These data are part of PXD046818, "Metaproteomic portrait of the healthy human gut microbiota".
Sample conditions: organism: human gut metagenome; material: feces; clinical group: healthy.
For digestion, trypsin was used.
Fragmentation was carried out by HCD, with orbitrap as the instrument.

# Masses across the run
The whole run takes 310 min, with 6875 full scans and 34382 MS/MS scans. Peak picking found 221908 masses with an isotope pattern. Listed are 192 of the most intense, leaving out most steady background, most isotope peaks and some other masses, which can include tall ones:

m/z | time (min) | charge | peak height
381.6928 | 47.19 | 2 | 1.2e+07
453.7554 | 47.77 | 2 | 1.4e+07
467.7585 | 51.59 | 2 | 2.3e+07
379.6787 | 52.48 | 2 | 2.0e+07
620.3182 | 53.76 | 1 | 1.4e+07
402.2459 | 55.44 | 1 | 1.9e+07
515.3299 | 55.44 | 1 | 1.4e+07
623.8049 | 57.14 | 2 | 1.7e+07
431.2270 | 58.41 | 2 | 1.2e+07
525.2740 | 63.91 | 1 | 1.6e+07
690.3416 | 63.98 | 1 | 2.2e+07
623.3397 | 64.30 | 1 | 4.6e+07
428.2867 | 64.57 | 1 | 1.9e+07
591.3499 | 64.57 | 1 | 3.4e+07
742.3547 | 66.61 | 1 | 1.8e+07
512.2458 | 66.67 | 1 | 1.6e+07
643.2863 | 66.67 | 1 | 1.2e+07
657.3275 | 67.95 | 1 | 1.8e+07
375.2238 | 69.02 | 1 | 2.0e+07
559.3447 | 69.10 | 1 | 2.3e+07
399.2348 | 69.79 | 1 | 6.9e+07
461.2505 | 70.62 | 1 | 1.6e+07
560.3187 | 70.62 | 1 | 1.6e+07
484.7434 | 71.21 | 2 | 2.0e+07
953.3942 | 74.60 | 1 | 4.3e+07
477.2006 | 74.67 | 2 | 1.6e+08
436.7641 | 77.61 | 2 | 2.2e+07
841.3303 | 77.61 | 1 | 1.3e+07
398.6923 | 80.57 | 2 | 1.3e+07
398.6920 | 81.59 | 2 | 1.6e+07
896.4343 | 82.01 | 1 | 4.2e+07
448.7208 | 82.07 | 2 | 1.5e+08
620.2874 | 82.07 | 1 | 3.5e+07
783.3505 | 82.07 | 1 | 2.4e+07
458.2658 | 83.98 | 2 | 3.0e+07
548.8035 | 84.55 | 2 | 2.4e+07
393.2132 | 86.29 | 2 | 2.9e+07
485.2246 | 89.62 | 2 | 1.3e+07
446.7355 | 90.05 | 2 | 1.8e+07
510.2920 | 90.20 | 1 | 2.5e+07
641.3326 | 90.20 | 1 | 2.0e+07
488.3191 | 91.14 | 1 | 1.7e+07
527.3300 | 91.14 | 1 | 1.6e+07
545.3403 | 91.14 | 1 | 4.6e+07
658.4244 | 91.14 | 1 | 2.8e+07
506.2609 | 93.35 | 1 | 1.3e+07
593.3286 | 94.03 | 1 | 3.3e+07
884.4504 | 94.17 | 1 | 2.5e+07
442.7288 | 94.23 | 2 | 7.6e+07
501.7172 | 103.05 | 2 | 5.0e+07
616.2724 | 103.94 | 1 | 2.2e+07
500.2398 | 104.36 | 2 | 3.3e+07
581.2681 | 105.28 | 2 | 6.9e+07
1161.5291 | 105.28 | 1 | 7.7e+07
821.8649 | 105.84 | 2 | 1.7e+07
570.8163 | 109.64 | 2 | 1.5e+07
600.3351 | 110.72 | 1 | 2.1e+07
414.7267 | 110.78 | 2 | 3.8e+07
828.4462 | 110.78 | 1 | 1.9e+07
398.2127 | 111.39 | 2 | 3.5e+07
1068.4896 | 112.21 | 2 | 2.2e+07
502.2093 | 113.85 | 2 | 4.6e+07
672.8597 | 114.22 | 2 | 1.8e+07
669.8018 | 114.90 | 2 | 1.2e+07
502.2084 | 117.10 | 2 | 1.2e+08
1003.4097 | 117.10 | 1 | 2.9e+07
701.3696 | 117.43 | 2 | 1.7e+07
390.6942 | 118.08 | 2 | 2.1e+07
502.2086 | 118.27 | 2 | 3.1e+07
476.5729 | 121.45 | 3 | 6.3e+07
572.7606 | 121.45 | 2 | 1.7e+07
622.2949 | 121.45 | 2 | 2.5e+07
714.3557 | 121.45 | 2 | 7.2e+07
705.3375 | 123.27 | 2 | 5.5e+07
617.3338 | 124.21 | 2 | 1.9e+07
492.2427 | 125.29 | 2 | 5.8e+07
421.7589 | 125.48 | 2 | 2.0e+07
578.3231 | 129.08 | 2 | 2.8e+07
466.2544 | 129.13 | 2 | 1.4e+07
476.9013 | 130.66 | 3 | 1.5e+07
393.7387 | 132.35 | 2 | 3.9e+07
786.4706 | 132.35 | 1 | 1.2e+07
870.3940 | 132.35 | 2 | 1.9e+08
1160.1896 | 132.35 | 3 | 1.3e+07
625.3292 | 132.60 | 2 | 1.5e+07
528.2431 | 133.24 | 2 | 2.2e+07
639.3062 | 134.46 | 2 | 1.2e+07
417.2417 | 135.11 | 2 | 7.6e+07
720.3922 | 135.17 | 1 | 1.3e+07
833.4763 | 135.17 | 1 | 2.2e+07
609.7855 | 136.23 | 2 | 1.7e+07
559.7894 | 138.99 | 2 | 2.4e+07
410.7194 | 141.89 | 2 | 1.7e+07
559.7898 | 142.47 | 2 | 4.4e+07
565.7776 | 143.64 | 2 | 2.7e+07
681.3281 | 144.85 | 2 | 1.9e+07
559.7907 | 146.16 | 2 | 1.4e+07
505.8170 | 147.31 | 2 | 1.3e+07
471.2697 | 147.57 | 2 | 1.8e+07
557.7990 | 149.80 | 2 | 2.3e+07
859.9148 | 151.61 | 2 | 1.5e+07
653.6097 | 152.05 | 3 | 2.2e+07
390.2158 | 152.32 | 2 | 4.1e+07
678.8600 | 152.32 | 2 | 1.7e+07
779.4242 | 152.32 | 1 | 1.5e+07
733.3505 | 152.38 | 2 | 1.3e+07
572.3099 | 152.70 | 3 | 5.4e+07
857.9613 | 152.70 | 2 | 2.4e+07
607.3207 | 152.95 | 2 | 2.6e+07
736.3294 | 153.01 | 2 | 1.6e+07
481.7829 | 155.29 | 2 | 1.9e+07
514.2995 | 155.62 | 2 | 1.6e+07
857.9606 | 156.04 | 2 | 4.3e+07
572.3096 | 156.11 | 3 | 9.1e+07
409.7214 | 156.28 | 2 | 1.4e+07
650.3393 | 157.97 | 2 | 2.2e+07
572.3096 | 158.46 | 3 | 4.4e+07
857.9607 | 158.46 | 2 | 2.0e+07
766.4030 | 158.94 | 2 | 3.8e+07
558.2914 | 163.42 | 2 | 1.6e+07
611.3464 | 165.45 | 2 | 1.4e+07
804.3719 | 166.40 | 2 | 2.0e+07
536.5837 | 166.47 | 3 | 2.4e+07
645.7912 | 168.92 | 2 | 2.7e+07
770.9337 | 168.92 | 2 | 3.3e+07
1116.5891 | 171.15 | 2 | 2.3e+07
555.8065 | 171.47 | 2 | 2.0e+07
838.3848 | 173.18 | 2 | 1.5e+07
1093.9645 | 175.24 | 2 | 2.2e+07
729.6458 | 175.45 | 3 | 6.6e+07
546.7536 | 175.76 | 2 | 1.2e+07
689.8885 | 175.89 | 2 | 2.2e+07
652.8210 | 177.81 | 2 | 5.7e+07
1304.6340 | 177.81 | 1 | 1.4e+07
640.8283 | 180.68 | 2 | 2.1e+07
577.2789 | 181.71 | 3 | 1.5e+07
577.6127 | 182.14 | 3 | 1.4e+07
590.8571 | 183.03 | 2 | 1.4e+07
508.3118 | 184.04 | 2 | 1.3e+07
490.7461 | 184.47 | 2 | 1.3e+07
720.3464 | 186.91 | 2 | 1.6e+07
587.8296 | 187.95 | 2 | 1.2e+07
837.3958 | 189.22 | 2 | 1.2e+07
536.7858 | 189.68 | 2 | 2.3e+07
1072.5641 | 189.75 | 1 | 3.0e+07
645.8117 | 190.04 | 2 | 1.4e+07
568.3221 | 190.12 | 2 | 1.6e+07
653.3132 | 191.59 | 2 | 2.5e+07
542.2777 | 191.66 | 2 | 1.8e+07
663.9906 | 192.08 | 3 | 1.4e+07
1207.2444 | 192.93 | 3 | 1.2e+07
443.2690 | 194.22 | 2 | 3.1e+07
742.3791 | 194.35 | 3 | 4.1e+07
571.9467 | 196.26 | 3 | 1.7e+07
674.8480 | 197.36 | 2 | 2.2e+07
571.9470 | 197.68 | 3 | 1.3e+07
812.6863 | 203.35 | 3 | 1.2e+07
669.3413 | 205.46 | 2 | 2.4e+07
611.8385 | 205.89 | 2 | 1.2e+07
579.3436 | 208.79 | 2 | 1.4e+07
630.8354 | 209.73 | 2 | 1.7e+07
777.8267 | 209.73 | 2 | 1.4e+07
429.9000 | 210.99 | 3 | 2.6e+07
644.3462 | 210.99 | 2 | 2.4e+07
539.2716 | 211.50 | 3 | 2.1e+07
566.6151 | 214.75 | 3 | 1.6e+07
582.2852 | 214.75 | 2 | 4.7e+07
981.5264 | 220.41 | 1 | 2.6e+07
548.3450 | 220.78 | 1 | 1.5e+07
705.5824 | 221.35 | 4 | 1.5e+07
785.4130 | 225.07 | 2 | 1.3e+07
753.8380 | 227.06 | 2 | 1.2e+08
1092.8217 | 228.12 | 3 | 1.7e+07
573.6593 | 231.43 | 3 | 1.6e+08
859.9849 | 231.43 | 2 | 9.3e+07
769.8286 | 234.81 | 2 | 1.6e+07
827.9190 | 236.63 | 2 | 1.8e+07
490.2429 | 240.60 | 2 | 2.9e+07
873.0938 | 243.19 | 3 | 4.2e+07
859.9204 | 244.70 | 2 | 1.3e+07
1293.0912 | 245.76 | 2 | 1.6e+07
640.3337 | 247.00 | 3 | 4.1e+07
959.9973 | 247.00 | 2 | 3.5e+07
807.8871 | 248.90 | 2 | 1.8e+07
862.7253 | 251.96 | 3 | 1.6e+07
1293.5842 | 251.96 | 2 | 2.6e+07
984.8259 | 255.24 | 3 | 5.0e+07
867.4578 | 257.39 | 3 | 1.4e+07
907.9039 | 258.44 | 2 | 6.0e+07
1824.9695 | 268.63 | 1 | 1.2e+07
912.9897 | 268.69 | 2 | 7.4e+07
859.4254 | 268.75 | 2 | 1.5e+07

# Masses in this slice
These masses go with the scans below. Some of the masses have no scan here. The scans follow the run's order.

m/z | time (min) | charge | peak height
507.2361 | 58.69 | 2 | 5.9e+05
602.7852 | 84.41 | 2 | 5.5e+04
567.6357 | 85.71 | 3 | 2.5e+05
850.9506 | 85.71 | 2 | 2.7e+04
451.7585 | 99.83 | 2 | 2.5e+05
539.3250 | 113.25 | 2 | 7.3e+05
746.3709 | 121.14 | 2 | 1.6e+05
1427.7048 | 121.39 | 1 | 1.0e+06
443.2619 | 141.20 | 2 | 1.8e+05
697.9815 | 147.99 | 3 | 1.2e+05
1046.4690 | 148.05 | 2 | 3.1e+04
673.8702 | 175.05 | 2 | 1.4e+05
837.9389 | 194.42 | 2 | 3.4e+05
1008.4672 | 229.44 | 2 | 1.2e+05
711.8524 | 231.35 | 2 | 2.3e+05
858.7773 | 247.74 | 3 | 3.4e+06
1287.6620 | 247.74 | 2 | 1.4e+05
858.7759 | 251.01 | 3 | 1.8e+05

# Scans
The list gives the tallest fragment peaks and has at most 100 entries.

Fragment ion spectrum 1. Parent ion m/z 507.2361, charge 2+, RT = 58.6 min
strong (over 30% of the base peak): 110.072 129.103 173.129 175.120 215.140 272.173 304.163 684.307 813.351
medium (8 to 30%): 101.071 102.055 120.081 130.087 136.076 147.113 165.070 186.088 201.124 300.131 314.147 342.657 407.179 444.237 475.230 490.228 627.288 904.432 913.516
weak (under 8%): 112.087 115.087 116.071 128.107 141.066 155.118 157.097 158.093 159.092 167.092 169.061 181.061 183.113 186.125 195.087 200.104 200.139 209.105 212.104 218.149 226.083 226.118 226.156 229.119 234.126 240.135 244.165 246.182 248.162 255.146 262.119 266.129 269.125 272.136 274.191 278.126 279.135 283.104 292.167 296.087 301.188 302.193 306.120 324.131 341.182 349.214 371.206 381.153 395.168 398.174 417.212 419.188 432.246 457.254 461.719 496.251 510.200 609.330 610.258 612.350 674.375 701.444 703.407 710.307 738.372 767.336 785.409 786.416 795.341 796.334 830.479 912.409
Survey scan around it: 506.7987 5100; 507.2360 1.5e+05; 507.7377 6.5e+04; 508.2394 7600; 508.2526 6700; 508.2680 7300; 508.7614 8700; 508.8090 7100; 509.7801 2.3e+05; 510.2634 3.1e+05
Fragment annotation: 175.120 [y1 +R], 304.163 [y2 +E], 419.188 [y3 +D], 490.228 [y4 +A], 627.288 [y5 +H], 314.147 [y5^2], 684.307 [y6 +G], 342.657 [y6^2], 813.351 [y7 +E], 407.179 [y7^2], 201.124 [b2 +TV], 710.307 [b7], 158.093 [y1-NH3], 610.258 [y5-NH3], 795.341 [y7-H2O], 398.174 [y7-H2O^2], 183.113 [b2-H2O], 173.129 [a2], 167.092 [internal GH-CO], 195.087 [internal GH], 209.105 [internal HA], 229.119 [internal VE], 306.120 [internal EGH-H2O], 324.131 [internal EGH], 381.153 [internal GHAD], 395.168 [internal EGHA], 102.055 [immonium E], 110.072 [immonium H], 112.087 [immonium R-NH3]
Matches: {"TVEGHADER": 0.99}

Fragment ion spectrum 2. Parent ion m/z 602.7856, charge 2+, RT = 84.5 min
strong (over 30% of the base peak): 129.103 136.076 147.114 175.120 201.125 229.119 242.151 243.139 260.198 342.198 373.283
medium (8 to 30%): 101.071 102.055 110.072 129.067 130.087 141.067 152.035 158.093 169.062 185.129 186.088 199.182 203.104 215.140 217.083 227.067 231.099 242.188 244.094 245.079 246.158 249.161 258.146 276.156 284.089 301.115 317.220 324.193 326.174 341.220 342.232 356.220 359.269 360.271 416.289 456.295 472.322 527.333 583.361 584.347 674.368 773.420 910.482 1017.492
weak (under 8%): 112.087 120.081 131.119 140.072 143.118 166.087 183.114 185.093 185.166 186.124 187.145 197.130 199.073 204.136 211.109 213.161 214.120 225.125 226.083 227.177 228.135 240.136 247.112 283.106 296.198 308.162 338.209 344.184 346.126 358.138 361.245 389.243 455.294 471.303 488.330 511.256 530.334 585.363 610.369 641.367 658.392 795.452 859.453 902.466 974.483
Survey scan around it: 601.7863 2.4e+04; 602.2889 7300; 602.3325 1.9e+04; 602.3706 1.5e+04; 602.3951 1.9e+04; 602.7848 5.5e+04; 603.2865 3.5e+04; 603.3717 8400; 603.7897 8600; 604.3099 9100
Fragment annotation: no assignments
Matches: unidentified

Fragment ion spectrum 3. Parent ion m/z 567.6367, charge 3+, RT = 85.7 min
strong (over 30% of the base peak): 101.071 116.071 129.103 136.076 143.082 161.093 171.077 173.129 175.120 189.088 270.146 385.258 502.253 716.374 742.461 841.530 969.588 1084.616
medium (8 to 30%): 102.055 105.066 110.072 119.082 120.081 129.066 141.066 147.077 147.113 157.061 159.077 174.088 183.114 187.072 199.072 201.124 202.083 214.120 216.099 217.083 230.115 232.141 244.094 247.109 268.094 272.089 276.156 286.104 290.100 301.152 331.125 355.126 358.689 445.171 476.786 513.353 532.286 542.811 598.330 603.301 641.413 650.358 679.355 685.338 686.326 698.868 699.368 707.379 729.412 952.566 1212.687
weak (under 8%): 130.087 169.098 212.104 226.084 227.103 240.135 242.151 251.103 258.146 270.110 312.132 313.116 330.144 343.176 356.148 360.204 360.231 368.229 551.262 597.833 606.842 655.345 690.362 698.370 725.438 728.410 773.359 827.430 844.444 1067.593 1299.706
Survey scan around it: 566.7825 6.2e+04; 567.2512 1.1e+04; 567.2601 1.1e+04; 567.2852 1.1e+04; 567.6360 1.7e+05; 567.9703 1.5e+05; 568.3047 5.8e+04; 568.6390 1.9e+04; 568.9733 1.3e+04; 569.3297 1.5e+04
Fragment annotation: 175.120 [y1 +R], 385.258 [y3 +PL], 513.353 [y4 +K], 641.413 [y5 +Q], 742.461 [y6 +T], 841.530 [y7 +V], 969.588 [y8 +Q], 1084.616 [y9 +D], 542.811 [y9^2], 1212.687 [y10 +Q], 606.842 [y10^2], 1299.706 [y11 +S], 650.358 [y11^2], 707.379 [y12^2 +N], 189.088 [b2 +ST], 368.229 [y3-NH3], 725.438 [y6-NH3], 952.566 [y8-NH3], 476.786 [y8-NH3^2], 1067.593 [y9-NH3], 597.833 [y10-H2O^2], 598.330 [y10-NH3^2], 698.370 [y12-H2O^2], 698.868 [y12-NH3^2], 171.077 [b2-H2O], 270.146 [b3-H2O], 161.093 [a2], 301.152 [internal VNS], 312.132 [internal NSQ-H2O], 313.116 [internal SQD-H2O], 330.144 [internal NSQ], 331.125 [internal SQD], 445.171 [internal NSQD], 101.071 [immonium Q], 699.368 [y12-NH3^2 13C]
Matches: {"STVNSQDQVTQKPLR": 0.99}

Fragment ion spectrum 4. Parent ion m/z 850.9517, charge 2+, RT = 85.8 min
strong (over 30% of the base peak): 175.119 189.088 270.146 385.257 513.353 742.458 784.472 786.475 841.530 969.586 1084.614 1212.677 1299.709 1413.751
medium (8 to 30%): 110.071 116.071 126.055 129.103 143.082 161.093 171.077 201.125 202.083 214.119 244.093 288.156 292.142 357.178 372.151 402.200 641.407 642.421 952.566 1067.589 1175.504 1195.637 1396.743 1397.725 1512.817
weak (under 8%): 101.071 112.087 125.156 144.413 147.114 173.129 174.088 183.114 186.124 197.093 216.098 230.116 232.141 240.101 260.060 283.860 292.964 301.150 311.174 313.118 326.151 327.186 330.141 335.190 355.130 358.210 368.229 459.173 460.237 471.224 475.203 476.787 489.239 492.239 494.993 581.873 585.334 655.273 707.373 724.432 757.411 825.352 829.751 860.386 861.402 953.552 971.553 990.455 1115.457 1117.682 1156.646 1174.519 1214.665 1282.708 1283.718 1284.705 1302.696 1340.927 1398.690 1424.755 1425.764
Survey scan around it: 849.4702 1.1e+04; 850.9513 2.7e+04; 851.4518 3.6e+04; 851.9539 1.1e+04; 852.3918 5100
The same neutral mass as scan 3, at another charge and at about the same time. The peaks in common include that scan's y5, y6, y7, y8, y9, y10, y11 and y12^2.
Fragment annotation: 175.119 [y1 +R], 385.257 [y3 +PL], 513.353 [y4 +K], 641.407 [y5 +Q], 742.458 [y6 +T], 841.530 [y7 +V], 969.586 [y8 +Q], 1084.614 [y9 +D], 1212.677 [y10 +Q], 1299.709 [y11 +S], 1413.751 [y12 +N], 707.373 [y12^2], 1512.817 [y13 +V], 189.088 [b2 +ST], 288.156 [b3 +V], 402.200 [b4 +N], 860.386 [b8], 368.229 [y3-NH3], 952.566 [y8-NH3], 476.787 [y8-NH3^2], 1067.589 [y9-NH3], 1195.637 [y10-NH3], 171.077 [b2-H2O], 270.146 [b3-H2O], 471.224 [b5-H2O], 161.093 [a2], 173.129 [internal TV-CO], 174.088 [internal NS-CO], 183.114 [internal TV-H2O], 186.124 [internal VN-CO], 201.125 [internal TV], 202.083 [internal NS], 214.119 [internal VN], 216.098 [internal SQ], 230.116 [internal TQ], 244.093 [internal QD], 301.150 [internal VNS], 330.141 [internal NSQ], 358.210 [internal TQK], 372.151 [internal QDQ], 101.071 [immonium Q], 112.087 [immonium R-NH3]
Matches: {"STVNSQDQVTQKPLR": 0.99}

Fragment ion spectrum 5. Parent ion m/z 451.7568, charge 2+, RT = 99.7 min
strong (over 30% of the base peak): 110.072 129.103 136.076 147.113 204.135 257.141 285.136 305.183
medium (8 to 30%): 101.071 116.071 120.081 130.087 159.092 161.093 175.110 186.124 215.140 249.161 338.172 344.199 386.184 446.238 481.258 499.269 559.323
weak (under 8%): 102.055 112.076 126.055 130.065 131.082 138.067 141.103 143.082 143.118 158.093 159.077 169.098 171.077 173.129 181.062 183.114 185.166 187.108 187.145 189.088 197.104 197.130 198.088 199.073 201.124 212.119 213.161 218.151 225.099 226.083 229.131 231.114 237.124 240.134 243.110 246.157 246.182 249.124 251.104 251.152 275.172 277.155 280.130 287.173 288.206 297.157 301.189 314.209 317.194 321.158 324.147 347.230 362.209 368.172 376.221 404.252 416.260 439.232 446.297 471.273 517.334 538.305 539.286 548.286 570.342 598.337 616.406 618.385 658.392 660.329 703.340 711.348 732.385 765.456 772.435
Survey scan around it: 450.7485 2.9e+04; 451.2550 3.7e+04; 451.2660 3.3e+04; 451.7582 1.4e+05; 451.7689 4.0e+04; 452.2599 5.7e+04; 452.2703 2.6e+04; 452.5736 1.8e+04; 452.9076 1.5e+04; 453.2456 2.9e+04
Fragment annotation: 147.113 [y1 +K], 204.135 [y2 +G], 305.183 [y3 +T], 404.252 [y4 +V], 517.334 [y5 +L], 618.385 [y6 +T], 765.456 [y7 +F], 285.136 [b2 +HF], 386.184 [b3 +T], 499.269 [b4 +L], 598.337 [b5 +V], 129.103 [y1-H2O], 130.087 [y1-NH3], 186.124 [y2-H2O], 187.108 [y2-NH3], 287.173 [y3-H2O], 368.172 [b3-H2O], 481.258 [b4-H2O], 257.141 [a2], 471.273 [a4], 570.342 [a5], 131.082 [internal TG-CO], 159.077 [internal TG], 173.129 [internal VT-CO], 183.114 [internal VT-H2O], 185.166 [internal LV-CO], 187.145 [internal TL-CO], 197.130 [internal TL-H2O], 201.124 [internal VT], 213.161 [internal LV], 215.140 [internal TL], 231.114 [internal FT-H2O], 249.124 [internal FT], 314.209 [internal TLV], 344.199 [internal FTL-H2O], 362.209 [internal FTL], 110.072 [immonium H], 120.081 [immonium F]
Matches: {"HFTLVTGK": 0.99}

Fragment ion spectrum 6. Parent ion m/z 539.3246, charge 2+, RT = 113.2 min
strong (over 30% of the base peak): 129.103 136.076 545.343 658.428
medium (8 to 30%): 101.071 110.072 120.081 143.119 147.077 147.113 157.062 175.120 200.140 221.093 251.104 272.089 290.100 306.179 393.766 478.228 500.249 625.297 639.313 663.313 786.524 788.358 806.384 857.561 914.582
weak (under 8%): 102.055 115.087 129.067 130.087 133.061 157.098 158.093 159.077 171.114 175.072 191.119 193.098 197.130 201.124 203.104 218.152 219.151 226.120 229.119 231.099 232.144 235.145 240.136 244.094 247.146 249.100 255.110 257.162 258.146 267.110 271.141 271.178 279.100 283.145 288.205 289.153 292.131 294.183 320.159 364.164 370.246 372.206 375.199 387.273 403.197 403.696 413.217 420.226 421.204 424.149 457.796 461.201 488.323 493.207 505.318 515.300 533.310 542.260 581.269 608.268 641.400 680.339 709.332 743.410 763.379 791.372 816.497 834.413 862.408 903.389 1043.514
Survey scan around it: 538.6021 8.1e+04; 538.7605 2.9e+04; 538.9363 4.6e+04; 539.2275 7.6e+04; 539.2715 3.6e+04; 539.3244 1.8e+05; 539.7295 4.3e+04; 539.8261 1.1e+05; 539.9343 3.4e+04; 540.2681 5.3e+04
Fragment annotation: 175.120 [y1 +R], 288.205 [y2 +I], 387.273 [y3 +V], 488.323 [y4 +T], 545.343 [y5 +G], 658.428 [y6 +L], 786.524 [y7 +K], 393.766 [y7^2], 857.561 [y8 +A], 914.582 [y9 +G], 457.796 [y9^2], 221.093 [b2 +YG], 292.131 [b3 +A], 420.226 [b4 +K], 533.310 [b5 +L], 158.093 [y1-NH3], 271.178 [y2-NH3], 370.246 [y3-NH3], 641.400 [y6-NH3], 403.197 [b4-NH3], 515.300 [b5-H2O], 193.098 [a2], 505.318 [a5], 240.136 [internal GTV-H2O], 257.162 [internal GAK], 258.146 [internal GTV], 136.076 [immonium Y]
Matches: {"YGAKLGTVIR": 0.99}

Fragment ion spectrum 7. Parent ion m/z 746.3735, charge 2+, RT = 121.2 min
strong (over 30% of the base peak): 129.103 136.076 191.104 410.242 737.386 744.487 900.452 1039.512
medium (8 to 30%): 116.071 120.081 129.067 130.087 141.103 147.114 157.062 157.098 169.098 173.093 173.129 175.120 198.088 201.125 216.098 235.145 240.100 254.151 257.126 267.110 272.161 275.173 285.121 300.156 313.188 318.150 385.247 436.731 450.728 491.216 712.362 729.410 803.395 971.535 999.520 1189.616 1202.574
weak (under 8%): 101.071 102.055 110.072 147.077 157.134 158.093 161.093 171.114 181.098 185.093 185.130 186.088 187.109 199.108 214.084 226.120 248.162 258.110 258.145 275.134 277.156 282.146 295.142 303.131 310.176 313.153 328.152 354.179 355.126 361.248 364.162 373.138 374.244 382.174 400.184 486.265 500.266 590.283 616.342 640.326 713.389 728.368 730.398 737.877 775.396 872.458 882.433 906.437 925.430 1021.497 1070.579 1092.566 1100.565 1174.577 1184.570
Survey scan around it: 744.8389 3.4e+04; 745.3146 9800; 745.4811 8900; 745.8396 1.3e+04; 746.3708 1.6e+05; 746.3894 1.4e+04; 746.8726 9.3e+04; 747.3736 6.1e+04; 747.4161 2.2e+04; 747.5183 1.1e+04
Fragment annotation: 191.104 [y2 +TA], 1092.566 [y10], 1189.616 [y11 +P], 129.067 [b2 +AG], 216.098 [b3 +S], 303.131 [b4 +S], 400.184 [b5 +P], 712.362 [b8 +PSK], 1039.512 [b11 +PTE], 1202.574 [b12 +Y], 173.093 [y2-H2O], 272.161 [y3-H2O], 198.088 [b3-H2O], 285.121 [b4-H2O], 382.174 [b5-H2O], 1021.497 [b11-H2O], 1184.570 [b12-H2O], 101.071 [a2], 275.134 [a4], 1174.577 [a12], 282.146 [internal SPP], 313.188 [internal PSK], 328.152 [internal PTE], 410.242 [internal PPSK], 491.216 [internal PTEY], 590.283 [internal PTEYV], 102.055 [immonium E], 136.076 [immonium Y]
Matches: {"AGSSPPSKPTEYVTA": 0.99}

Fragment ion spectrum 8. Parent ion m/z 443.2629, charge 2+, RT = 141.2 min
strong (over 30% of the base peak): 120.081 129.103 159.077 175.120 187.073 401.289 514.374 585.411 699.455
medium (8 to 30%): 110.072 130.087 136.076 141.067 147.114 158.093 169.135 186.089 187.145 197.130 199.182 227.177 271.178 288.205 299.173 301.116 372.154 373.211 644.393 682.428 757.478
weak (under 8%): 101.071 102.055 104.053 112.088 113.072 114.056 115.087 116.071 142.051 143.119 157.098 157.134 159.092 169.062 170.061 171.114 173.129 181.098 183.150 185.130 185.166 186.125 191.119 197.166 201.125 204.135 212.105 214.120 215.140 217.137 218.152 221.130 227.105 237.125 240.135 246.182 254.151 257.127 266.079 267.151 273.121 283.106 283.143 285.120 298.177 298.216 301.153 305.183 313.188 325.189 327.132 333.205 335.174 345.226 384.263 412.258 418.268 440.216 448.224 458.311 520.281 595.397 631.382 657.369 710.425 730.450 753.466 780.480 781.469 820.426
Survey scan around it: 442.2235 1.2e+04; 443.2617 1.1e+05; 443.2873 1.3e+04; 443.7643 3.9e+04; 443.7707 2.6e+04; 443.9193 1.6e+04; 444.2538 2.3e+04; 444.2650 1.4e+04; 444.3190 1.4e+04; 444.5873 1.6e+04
Fragment annotation: 175.120 [y1 +R], 288.205 [y2 +I], 401.289 [y3 +I], 514.374 [y4 +I], 585.411 [y5 +A], 699.455 [y6 +N], 187.073 [b2 +DA], 301.116 [b3 +N], 372.154 [b4 +A], 158.093 [y1-NH3], 271.178 [y2-NH3], 384.263 [y3-NH3], 682.428 [y6-NH3], 753.466 [y7-NH3], 169.062 [b2-H2O], 283.106 [b3-H2O], 159.077 [a2], 273.121 [a3], 157.134 [internal AI-CO], 185.130 [internal AI], 186.089 [internal AN], 199.182 [internal II-CO], 227.177 [internal II], 257.127 [internal ANA], 298.216 [internal AII], 299.173 [internal NAI], 412.258 [internal NAII], 112.088 [immonium R-NH3]
Matches: {"DANAIIIR": 0.99}

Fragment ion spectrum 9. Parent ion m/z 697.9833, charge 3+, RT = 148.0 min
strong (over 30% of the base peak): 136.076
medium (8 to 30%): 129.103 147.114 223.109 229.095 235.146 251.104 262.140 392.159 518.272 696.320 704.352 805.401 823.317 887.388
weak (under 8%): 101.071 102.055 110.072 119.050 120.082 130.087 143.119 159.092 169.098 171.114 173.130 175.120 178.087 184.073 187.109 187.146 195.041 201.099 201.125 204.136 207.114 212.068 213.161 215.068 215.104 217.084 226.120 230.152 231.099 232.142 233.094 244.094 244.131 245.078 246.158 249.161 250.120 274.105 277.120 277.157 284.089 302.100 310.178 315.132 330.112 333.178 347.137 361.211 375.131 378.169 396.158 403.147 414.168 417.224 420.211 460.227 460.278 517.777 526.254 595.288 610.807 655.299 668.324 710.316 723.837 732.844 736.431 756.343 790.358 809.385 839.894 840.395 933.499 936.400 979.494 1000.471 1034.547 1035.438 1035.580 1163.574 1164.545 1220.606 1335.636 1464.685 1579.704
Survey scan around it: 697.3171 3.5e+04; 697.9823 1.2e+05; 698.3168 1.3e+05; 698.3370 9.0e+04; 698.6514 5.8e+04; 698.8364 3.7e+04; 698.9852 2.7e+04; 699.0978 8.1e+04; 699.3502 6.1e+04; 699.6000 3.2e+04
Fragment annotation: 175.120 [y1 +R], 232.142 [y2 +G], 417.224 [y4 +GQ], 518.272 [y5 +T], 704.352 [y6 +W], 805.401 [y7 +T], 933.499 [y8 +K], 1034.547 [y9 +T], 517.777 [y9^2], 1220.606 [y11 +GE], 610.807 [y11^2], 1335.636 [y12 +N[Deamidated]], 668.324 [y12^2], 1464.685 [y13 +E], 732.844 [y13^2], 1579.704 [y14 +D], 790.358 [y14^2], 839.894 [y15^2 +V], 251.104 [b2 +YS], 414.168 [b3 +Y], 723.837 [y13-H2O^2], 233.094 [b2-H2O], 396.158 [b3-H2O], 223.109 [a2], 187.109 [internal VD-CO], 215.104 [internal VD], 217.084 [internal DE-CO], 230.152 [internal TK], 231.099 [internal ET], 245.078 [internal DE], 284.089 [internal EN[Deamidated]G-H2O], 302.100 [internal EN[Deamidated]G], 378.169 [internal YVD], 403.147 [internal N[Deamidated]GET], 101.071 [immonium Q], 102.055 [immonium E], 136.076 [immonium Y], 159.092 [immonium W], 840.395 [y15^2 13C]
Matches: {"YSYVDEN[Deamidated]GETKTWTGQGR": 0.99}

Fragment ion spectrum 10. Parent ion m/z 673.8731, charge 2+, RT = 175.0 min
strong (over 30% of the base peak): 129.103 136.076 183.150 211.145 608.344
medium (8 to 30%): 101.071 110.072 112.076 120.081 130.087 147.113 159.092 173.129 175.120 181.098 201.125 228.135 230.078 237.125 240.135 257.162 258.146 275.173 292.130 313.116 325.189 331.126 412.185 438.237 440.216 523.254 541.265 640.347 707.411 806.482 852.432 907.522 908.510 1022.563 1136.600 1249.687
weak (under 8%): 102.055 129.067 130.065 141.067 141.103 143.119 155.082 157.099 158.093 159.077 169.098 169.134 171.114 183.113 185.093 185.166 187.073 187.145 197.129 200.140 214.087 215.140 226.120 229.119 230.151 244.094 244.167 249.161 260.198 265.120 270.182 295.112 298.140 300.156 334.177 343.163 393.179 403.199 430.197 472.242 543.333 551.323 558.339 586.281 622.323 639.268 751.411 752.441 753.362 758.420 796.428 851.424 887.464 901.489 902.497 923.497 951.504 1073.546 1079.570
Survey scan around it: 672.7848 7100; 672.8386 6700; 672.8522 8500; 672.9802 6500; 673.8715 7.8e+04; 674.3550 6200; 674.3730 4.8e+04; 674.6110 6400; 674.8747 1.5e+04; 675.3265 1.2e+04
Fragment annotation: 147.113 [y1 +K], 275.173 [y2 +Q], 438.237 [y3 +Y], 551.323 [y4 +L], 608.344 [y5 +G], 707.411 [y6 +V], 806.482 [y7 +V], 907.522 [y8 +T], 1022.563 [y9 +D], 1136.600 [y10 +N], 1249.687 [y11 +L], 211.145 [b2 +PL], 325.189 [b3 +N], 440.216 [b4 +D], 541.265 [b5 +T], 796.428 [b8 +VVG], 129.103 [y1-H2O], 130.087 [y1-NH3], 257.162 [y2-H2O], 258.146 [y2-NH3], 523.254 [b5-H2O], 622.323 [b6-H2O], 183.150 [a2], 143.119 [internal GL-CO], 157.099 [internal VG], 171.114 [internal GL], 173.129 [internal TV-CO], 183.113 [internal TV-H2O], 200.140 [internal LN-CO], 201.125 [internal TV], 228.135 [internal LN], 230.078 [internal ND], 270.182 [internal VGL], 292.130 [internal YQ], 313.116 [internal NDT-H2O], 331.126 [internal NDT], 334.177 [internal GLY], 343.163 [internal LND], 430.197 [internal NDTV], 101.071 [immonium Q], 136.076 [immonium Y]
Matches: {"PLNDTVVGLYQK": 0.99}

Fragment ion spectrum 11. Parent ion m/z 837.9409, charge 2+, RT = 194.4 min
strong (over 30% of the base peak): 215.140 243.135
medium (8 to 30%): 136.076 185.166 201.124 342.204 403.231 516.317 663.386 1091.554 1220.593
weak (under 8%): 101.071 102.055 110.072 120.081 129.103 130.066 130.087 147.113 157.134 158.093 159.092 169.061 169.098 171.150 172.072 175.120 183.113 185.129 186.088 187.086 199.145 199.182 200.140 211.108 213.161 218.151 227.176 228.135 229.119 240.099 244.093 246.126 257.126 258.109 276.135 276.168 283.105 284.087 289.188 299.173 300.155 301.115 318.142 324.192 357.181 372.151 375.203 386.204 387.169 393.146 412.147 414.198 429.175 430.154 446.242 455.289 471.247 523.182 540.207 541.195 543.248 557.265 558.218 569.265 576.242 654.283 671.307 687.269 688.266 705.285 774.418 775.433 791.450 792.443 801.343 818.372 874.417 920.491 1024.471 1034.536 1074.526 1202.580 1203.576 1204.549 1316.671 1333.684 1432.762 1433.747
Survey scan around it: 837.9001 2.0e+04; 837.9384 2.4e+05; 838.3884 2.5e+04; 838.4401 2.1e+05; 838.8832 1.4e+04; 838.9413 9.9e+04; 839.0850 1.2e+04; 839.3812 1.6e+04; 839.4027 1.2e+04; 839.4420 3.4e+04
Fragment annotation: 147.113 [y1 +K], 218.151 [y2 +A], 289.188 [y3 +A], 403.231 [y4 +N], 516.317 [y5 +I], 663.386 [y6 +F], 791.450 [y7 +Q], 920.491 [y8 +E], 1034.536 [y9 +N], 1091.554 [y10 +G], 1220.593 [y11 +E], 1333.684 [y12 +L], 1432.762 [y13 +V], 243.135 [b2 +IE], 342.204 [b3 +V], 455.289 [b4 +L], 129.103 [y1-H2O], 130.087 [y1-NH3], 200.140 [y2-H2O], 201.124 [y2-NH3], 386.204 [y4-NH3], 774.418 [y7-NH3], 1074.526 [y10-NH3], 1202.580 [y11-H2O], 1203.576 [y11-NH3], 324.192 [b3-H2O], 215.140 [a2], 158.093 [internal NA-CO], 172.072 [internal GN], 185.166 [internal VL-CO], 186.088 [internal NA], 211.108 [internal EV-H2O], 213.161 [internal VL], 228.135 [internal IN], 229.119 [internal EV], 240.099 [internal EQ-H2O], 244.093 [internal NE], 257.126 [internal NAA], 258.109 [internal EQ], 276.135 [internal QF], 283.105 [internal EGN-H2O], 299.173 [internal INA], 300.155 [internal LEG], 301.115 [internal EGN], 372.151 [internal NEQ], 375.203 [internal FIN], 414.198 [internal LEGN], 429.175 [internal GNEQ], 446.242 [internal FINA], 471.247 [internal EVLE], 101.071 [immonium Q], 102.055 [immonium E], 120.081 [immonium F]
Matches: {"IEVLEGNEQFINAAK": 0.99}

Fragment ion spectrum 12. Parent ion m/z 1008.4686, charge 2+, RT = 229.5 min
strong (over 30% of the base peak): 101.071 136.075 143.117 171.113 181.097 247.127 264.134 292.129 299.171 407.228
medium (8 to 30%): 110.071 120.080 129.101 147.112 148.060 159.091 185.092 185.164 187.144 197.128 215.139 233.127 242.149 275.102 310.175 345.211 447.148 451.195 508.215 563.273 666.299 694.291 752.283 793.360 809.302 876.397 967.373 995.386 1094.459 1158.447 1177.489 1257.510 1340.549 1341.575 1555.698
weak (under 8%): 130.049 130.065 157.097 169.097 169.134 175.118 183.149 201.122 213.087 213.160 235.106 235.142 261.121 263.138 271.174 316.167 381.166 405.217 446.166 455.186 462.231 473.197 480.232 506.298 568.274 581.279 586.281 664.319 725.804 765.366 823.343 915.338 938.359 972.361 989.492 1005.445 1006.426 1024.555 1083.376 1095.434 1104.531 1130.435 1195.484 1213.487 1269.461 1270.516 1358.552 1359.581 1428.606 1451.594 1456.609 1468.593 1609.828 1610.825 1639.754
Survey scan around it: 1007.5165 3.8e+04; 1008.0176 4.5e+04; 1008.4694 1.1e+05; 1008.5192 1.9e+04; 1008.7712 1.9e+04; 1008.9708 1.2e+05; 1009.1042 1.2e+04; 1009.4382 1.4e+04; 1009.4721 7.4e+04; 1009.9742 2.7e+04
Fragment annotation: 148.060 [y1 +E], 247.127 [y2 +V], 171.113 [b2 +GI], 299.171 [b3 +Q], 462.231 [b4 +Y], 1270.516 [b12], 1456.609 [b13 +W], 1555.698 [b14 +V], 130.049 [y1-H2O], 1195.484 [b11-H2O], 876.397 [b16-H2O^2], 143.117 [a2], 271.174 [a3], 1428.606 [a13], 381.166 [internal HGW], 451.195 [internal PDTH], 480.232 [internal HGWV], 508.215 [internal PDTHG], 694.291 [internal PDTHGW], 101.071 [immonium Q], 110.071 [immonium H], 136.075 [immonium Y], 159.091 [immonium W]
Matches: {"GIQYGDEPDTHGWVTIVE": 0.90}

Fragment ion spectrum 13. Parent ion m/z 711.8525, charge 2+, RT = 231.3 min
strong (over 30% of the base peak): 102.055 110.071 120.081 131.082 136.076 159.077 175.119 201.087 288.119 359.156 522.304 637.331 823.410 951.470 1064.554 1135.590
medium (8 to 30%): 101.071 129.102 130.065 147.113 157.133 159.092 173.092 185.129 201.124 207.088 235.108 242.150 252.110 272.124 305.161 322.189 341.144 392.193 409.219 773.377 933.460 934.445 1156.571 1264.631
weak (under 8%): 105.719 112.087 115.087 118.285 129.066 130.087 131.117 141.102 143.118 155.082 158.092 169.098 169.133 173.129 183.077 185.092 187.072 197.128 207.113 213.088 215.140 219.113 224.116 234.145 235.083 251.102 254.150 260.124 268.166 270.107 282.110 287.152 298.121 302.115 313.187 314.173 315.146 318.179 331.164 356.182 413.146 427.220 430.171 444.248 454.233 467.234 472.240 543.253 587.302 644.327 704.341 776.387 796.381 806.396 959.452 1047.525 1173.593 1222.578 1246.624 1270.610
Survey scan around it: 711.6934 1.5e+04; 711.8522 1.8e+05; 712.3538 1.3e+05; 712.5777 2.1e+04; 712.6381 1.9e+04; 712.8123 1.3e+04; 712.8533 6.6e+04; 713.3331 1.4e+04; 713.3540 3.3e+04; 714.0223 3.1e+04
Fragment annotation: 175.119 [y1 +R], 322.189 [y2 +F], 409.219 [y3 +S], 522.304 [y4 +L], 637.331 [y5 +D], 823.410 [y6 +W], 951.470 [y7 +Q], 1064.554 [y8 +L], 1135.590 [y9 +A], 1264.631 [y10 +E], 159.077 [b2 +SA], 288.119 [b3 +E], 359.156 [b4 +A], 472.240 [b5 +L], 158.092 [y1-NH3], 305.161 [y2-NH3], 392.193 [y3-NH3], 933.460 [y7-H2O], 934.445 [y7-NH3], 467.234 [y7-H2O^2], 1047.525 [y8-NH3], 1246.624 [y10-H2O], 270.107 [b3-H2O], 341.144 [b4-H2O], 454.233 [b5-H2O], 131.082 [a2], 260.124 [a3], 331.164 [a4], 444.248 [a5], 157.133 [internal AL-CO], 173.092 [internal AE-CO], 173.129 [internal LS-CO], 183.077 [internal AE-H2O], 185.129 [internal AL], 201.087 [internal AE], 201.124 [internal LS], 207.113 [internal SF-CO], 235.108 [internal SF], 242.150 [internal LQ], 272.124 [internal AEA], 287.152 [internal QW-CO], 302.115 [internal WD], 313.187 [internal ALQ], 314.173 [internal EAL], 315.146 [internal QW], 430.171 [internal QWD], 543.253 [internal LQWD], 101.071 [immonium Q], 102.055 [immonium E], 112.087 [immonium R-NH3], 120.081 [immonium F], 159.092 [immonium W]
Matches: {"SAEALQWDLSFR": 0.99}

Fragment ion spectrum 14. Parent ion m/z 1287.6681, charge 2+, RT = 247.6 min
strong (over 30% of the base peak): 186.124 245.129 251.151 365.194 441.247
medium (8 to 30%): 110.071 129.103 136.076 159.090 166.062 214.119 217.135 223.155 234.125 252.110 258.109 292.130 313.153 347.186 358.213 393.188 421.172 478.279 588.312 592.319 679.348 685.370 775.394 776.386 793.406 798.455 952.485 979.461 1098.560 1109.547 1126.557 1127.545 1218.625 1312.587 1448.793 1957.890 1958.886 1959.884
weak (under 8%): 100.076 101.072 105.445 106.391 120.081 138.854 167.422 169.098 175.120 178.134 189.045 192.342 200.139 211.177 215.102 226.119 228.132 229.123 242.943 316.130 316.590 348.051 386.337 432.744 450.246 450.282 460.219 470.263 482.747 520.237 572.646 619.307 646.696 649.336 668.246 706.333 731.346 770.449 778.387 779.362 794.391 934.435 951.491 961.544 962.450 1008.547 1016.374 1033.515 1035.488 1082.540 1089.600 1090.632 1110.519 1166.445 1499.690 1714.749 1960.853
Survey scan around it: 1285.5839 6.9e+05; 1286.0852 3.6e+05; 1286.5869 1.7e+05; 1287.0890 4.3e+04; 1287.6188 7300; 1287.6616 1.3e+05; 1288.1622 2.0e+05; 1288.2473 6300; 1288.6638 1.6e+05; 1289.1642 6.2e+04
Fragment annotation: 1008.547 [y8], 1448.793 [y13], 251.151 [b2 +LH], 365.194 [b3 +N], 478.279 [b4 +L], 592.319 [b5 +N], 679.348 [b6 +S], 793.406 [b7 +N], 979.461 [b8 +W], 1126.557 [b9 +F], 470.263 [y4-H2O], 347.186 [b3-H2O], 775.394 [b7-H2O], 962.450 [b8-NH3], 223.155 [a2], 450.282 [a4], 226.119 [internal PAG], 313.153 [internal PAGS], 358.213 [internal PFI], 421.172 [internal YQE], 441.247 [internal PAGSK], 649.336 [internal PFIYQ], 101.072 [immonium Q], 110.071 [immonium H], 120.081 [immonium F], 136.076 [immonium Y], 159.090 [immonium W]
Matches: {"LHNLNSNWFPAGSKPFIYQEVI": 0.85}

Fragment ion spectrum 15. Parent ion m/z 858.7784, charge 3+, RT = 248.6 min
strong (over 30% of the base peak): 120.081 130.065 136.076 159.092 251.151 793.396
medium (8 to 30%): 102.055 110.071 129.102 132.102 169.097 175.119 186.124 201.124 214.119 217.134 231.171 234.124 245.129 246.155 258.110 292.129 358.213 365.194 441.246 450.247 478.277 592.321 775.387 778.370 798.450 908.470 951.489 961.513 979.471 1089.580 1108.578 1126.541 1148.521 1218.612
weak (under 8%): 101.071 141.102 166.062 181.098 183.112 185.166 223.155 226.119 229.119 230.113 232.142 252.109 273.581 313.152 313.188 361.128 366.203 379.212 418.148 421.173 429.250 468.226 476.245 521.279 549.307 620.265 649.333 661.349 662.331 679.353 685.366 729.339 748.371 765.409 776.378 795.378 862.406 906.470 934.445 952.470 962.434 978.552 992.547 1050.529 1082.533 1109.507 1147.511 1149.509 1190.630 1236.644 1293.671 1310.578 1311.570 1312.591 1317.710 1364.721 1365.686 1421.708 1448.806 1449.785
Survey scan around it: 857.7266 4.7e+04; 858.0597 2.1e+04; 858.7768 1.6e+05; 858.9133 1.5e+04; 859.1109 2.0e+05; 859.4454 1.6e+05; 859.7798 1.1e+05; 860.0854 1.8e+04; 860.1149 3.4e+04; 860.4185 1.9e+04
Same neutral mass as scan 14, at another charge. Recurring here: that scan's b2, b3, b4, b5, b6, b7, b8 and b9.
Fragment annotation: 132.102 [y1 +I], 231.171 [y2 +V], 251.151 [b2 +LH], 365.194 [b3 +N], 478.277 [b4 +L], 592.321 [b5 +N], 679.353 [b6 +S], 793.396 [b7 +N], 979.471 [b8 +W], 1126.541 [b9 +F], 661.349 [b6-H2O], 662.331 [b6-NH3], 775.387 [b7-H2O], 1109.507 [b9-NH3], 223.155 [a2], 141.102 [internal PA-CO], 169.097 [internal PA], 201.124 [internal EV-CO], 217.134 [internal FP-CO], 226.119 [internal PAG], 229.119 [internal EV], 230.113 [internal QE-CO], 245.129 [internal FP], 252.109 [internal HN], 258.110 [internal QE], 292.129 [internal YQ], 313.152 [internal PAGS], 313.188 [internal SKP], 358.213 [internal PFI], 421.173 [internal YQE], 441.246 [internal PAGSK], 521.279 [internal PFIY], 649.333 [internal PFIYQ], 101.071 [immonium Q], 102.055 [immonium E], 110.071 [immonium H], 120.081 [immonium F], 136.076 [immonium Y], 159.092 [immonium W]
Matches: {"LHNLNSNWFPAGSKPFIYQEVI": 0.90}

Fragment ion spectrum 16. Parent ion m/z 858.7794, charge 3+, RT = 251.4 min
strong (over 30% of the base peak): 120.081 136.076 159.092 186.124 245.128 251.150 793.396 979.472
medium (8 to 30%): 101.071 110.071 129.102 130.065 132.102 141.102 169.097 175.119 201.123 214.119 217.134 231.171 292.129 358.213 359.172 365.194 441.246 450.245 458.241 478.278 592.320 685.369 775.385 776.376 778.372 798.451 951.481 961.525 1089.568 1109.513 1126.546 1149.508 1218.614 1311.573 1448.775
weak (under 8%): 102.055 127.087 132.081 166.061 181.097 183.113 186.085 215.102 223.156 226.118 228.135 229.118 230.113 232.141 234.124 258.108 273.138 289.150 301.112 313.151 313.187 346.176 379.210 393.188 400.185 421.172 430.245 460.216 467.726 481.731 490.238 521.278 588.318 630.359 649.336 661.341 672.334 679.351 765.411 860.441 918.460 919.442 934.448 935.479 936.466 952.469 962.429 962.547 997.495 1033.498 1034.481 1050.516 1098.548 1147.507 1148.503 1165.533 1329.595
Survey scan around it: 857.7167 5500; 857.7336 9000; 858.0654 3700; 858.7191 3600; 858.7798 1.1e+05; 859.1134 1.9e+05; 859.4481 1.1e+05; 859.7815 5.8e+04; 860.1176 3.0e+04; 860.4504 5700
The same precursor as scan 15, but 3 min later. Recurring here: that scan's b4, b5, b6, b7, b8, b9, y1 and y2.
Fragment annotation: 132.102 [y1 +I], 231.171 [y2 +V], 1448.775 [y13], 251.150 [b2 +LH], 365.194 [b3 +N], 478.278 [b4 +L], 592.320 [b5 +N], 679.351 [b6 +S], 793.396 [b7 +N], 979.472 [b8 +W], 490.238 [b8^2], 1126.546 [b9 +F], 661.341 [b6-H2O], 775.385 [b7-H2O], 776.376 [b7-NH3], 481.731 [b8-NH3^2], 1109.513 [b9-NH3], 223.156 [a2], 951.481 [a8], 1098.548 [a9], 141.102 [internal PA-CO], 169.097 [internal PA], 201.123 [internal EV-CO], 217.134 [internal FP-CO], 226.118 [internal PAG], 228.135 [internal NL], 229.118 [internal EV], 230.113 [internal QE-CO], 245.128 [internal FP], 258.108 [internal QE], 292.129 [internal YQ], 313.151 [internal PAGS], 313.187 [internal SKP], 358.213 [internal PFI], 421.172 [internal YQE], 441.246 [internal PAGSK], 521.278 [internal PFIY], 649.336 [internal PFIYQ], 778.372 [internal PFIYQE], 101.071 [immonium Q], 102.055 [immonium E], 110.071 [immonium H], 120.081 [immonium F], 136.076 [immonium Y], 159.092 [immonium W]
Matches: {"LHNLNSNWFPAGSKPFIYQEVI": 0.90}

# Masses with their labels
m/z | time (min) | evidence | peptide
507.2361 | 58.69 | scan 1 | TVEGHADER
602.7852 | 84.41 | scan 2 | unknown
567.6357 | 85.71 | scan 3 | STVNSQDQVTQKPLR
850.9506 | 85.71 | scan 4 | STVNSQDQVTQKPLR
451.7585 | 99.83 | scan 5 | HFTLVTGK
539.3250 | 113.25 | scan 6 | YGAKLGTVIR
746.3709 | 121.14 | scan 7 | AGSSPPSKPTEYVTA
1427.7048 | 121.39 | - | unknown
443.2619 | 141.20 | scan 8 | DANAIIIR
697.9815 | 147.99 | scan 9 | YSYVDEN[Deamidated]GETKTWTGQGR
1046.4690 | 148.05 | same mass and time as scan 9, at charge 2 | YSYVDEN[Deamidated]GETKTWTGQGR
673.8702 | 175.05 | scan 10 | PLNDTVVGLYQK
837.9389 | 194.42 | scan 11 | IEVLEGNEQFINAAK
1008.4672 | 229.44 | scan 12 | GIQYGDEPDTHGWVTIVE
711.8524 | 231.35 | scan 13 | SAEALQWDLSFR
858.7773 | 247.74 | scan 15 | LHNLNSNWFPAGSKPFIYQEVI
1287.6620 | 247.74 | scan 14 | LHNLNSNWFPAGSKPFIYQEVI
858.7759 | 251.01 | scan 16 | LHNLNSNWFPAGSKPFIYQEVI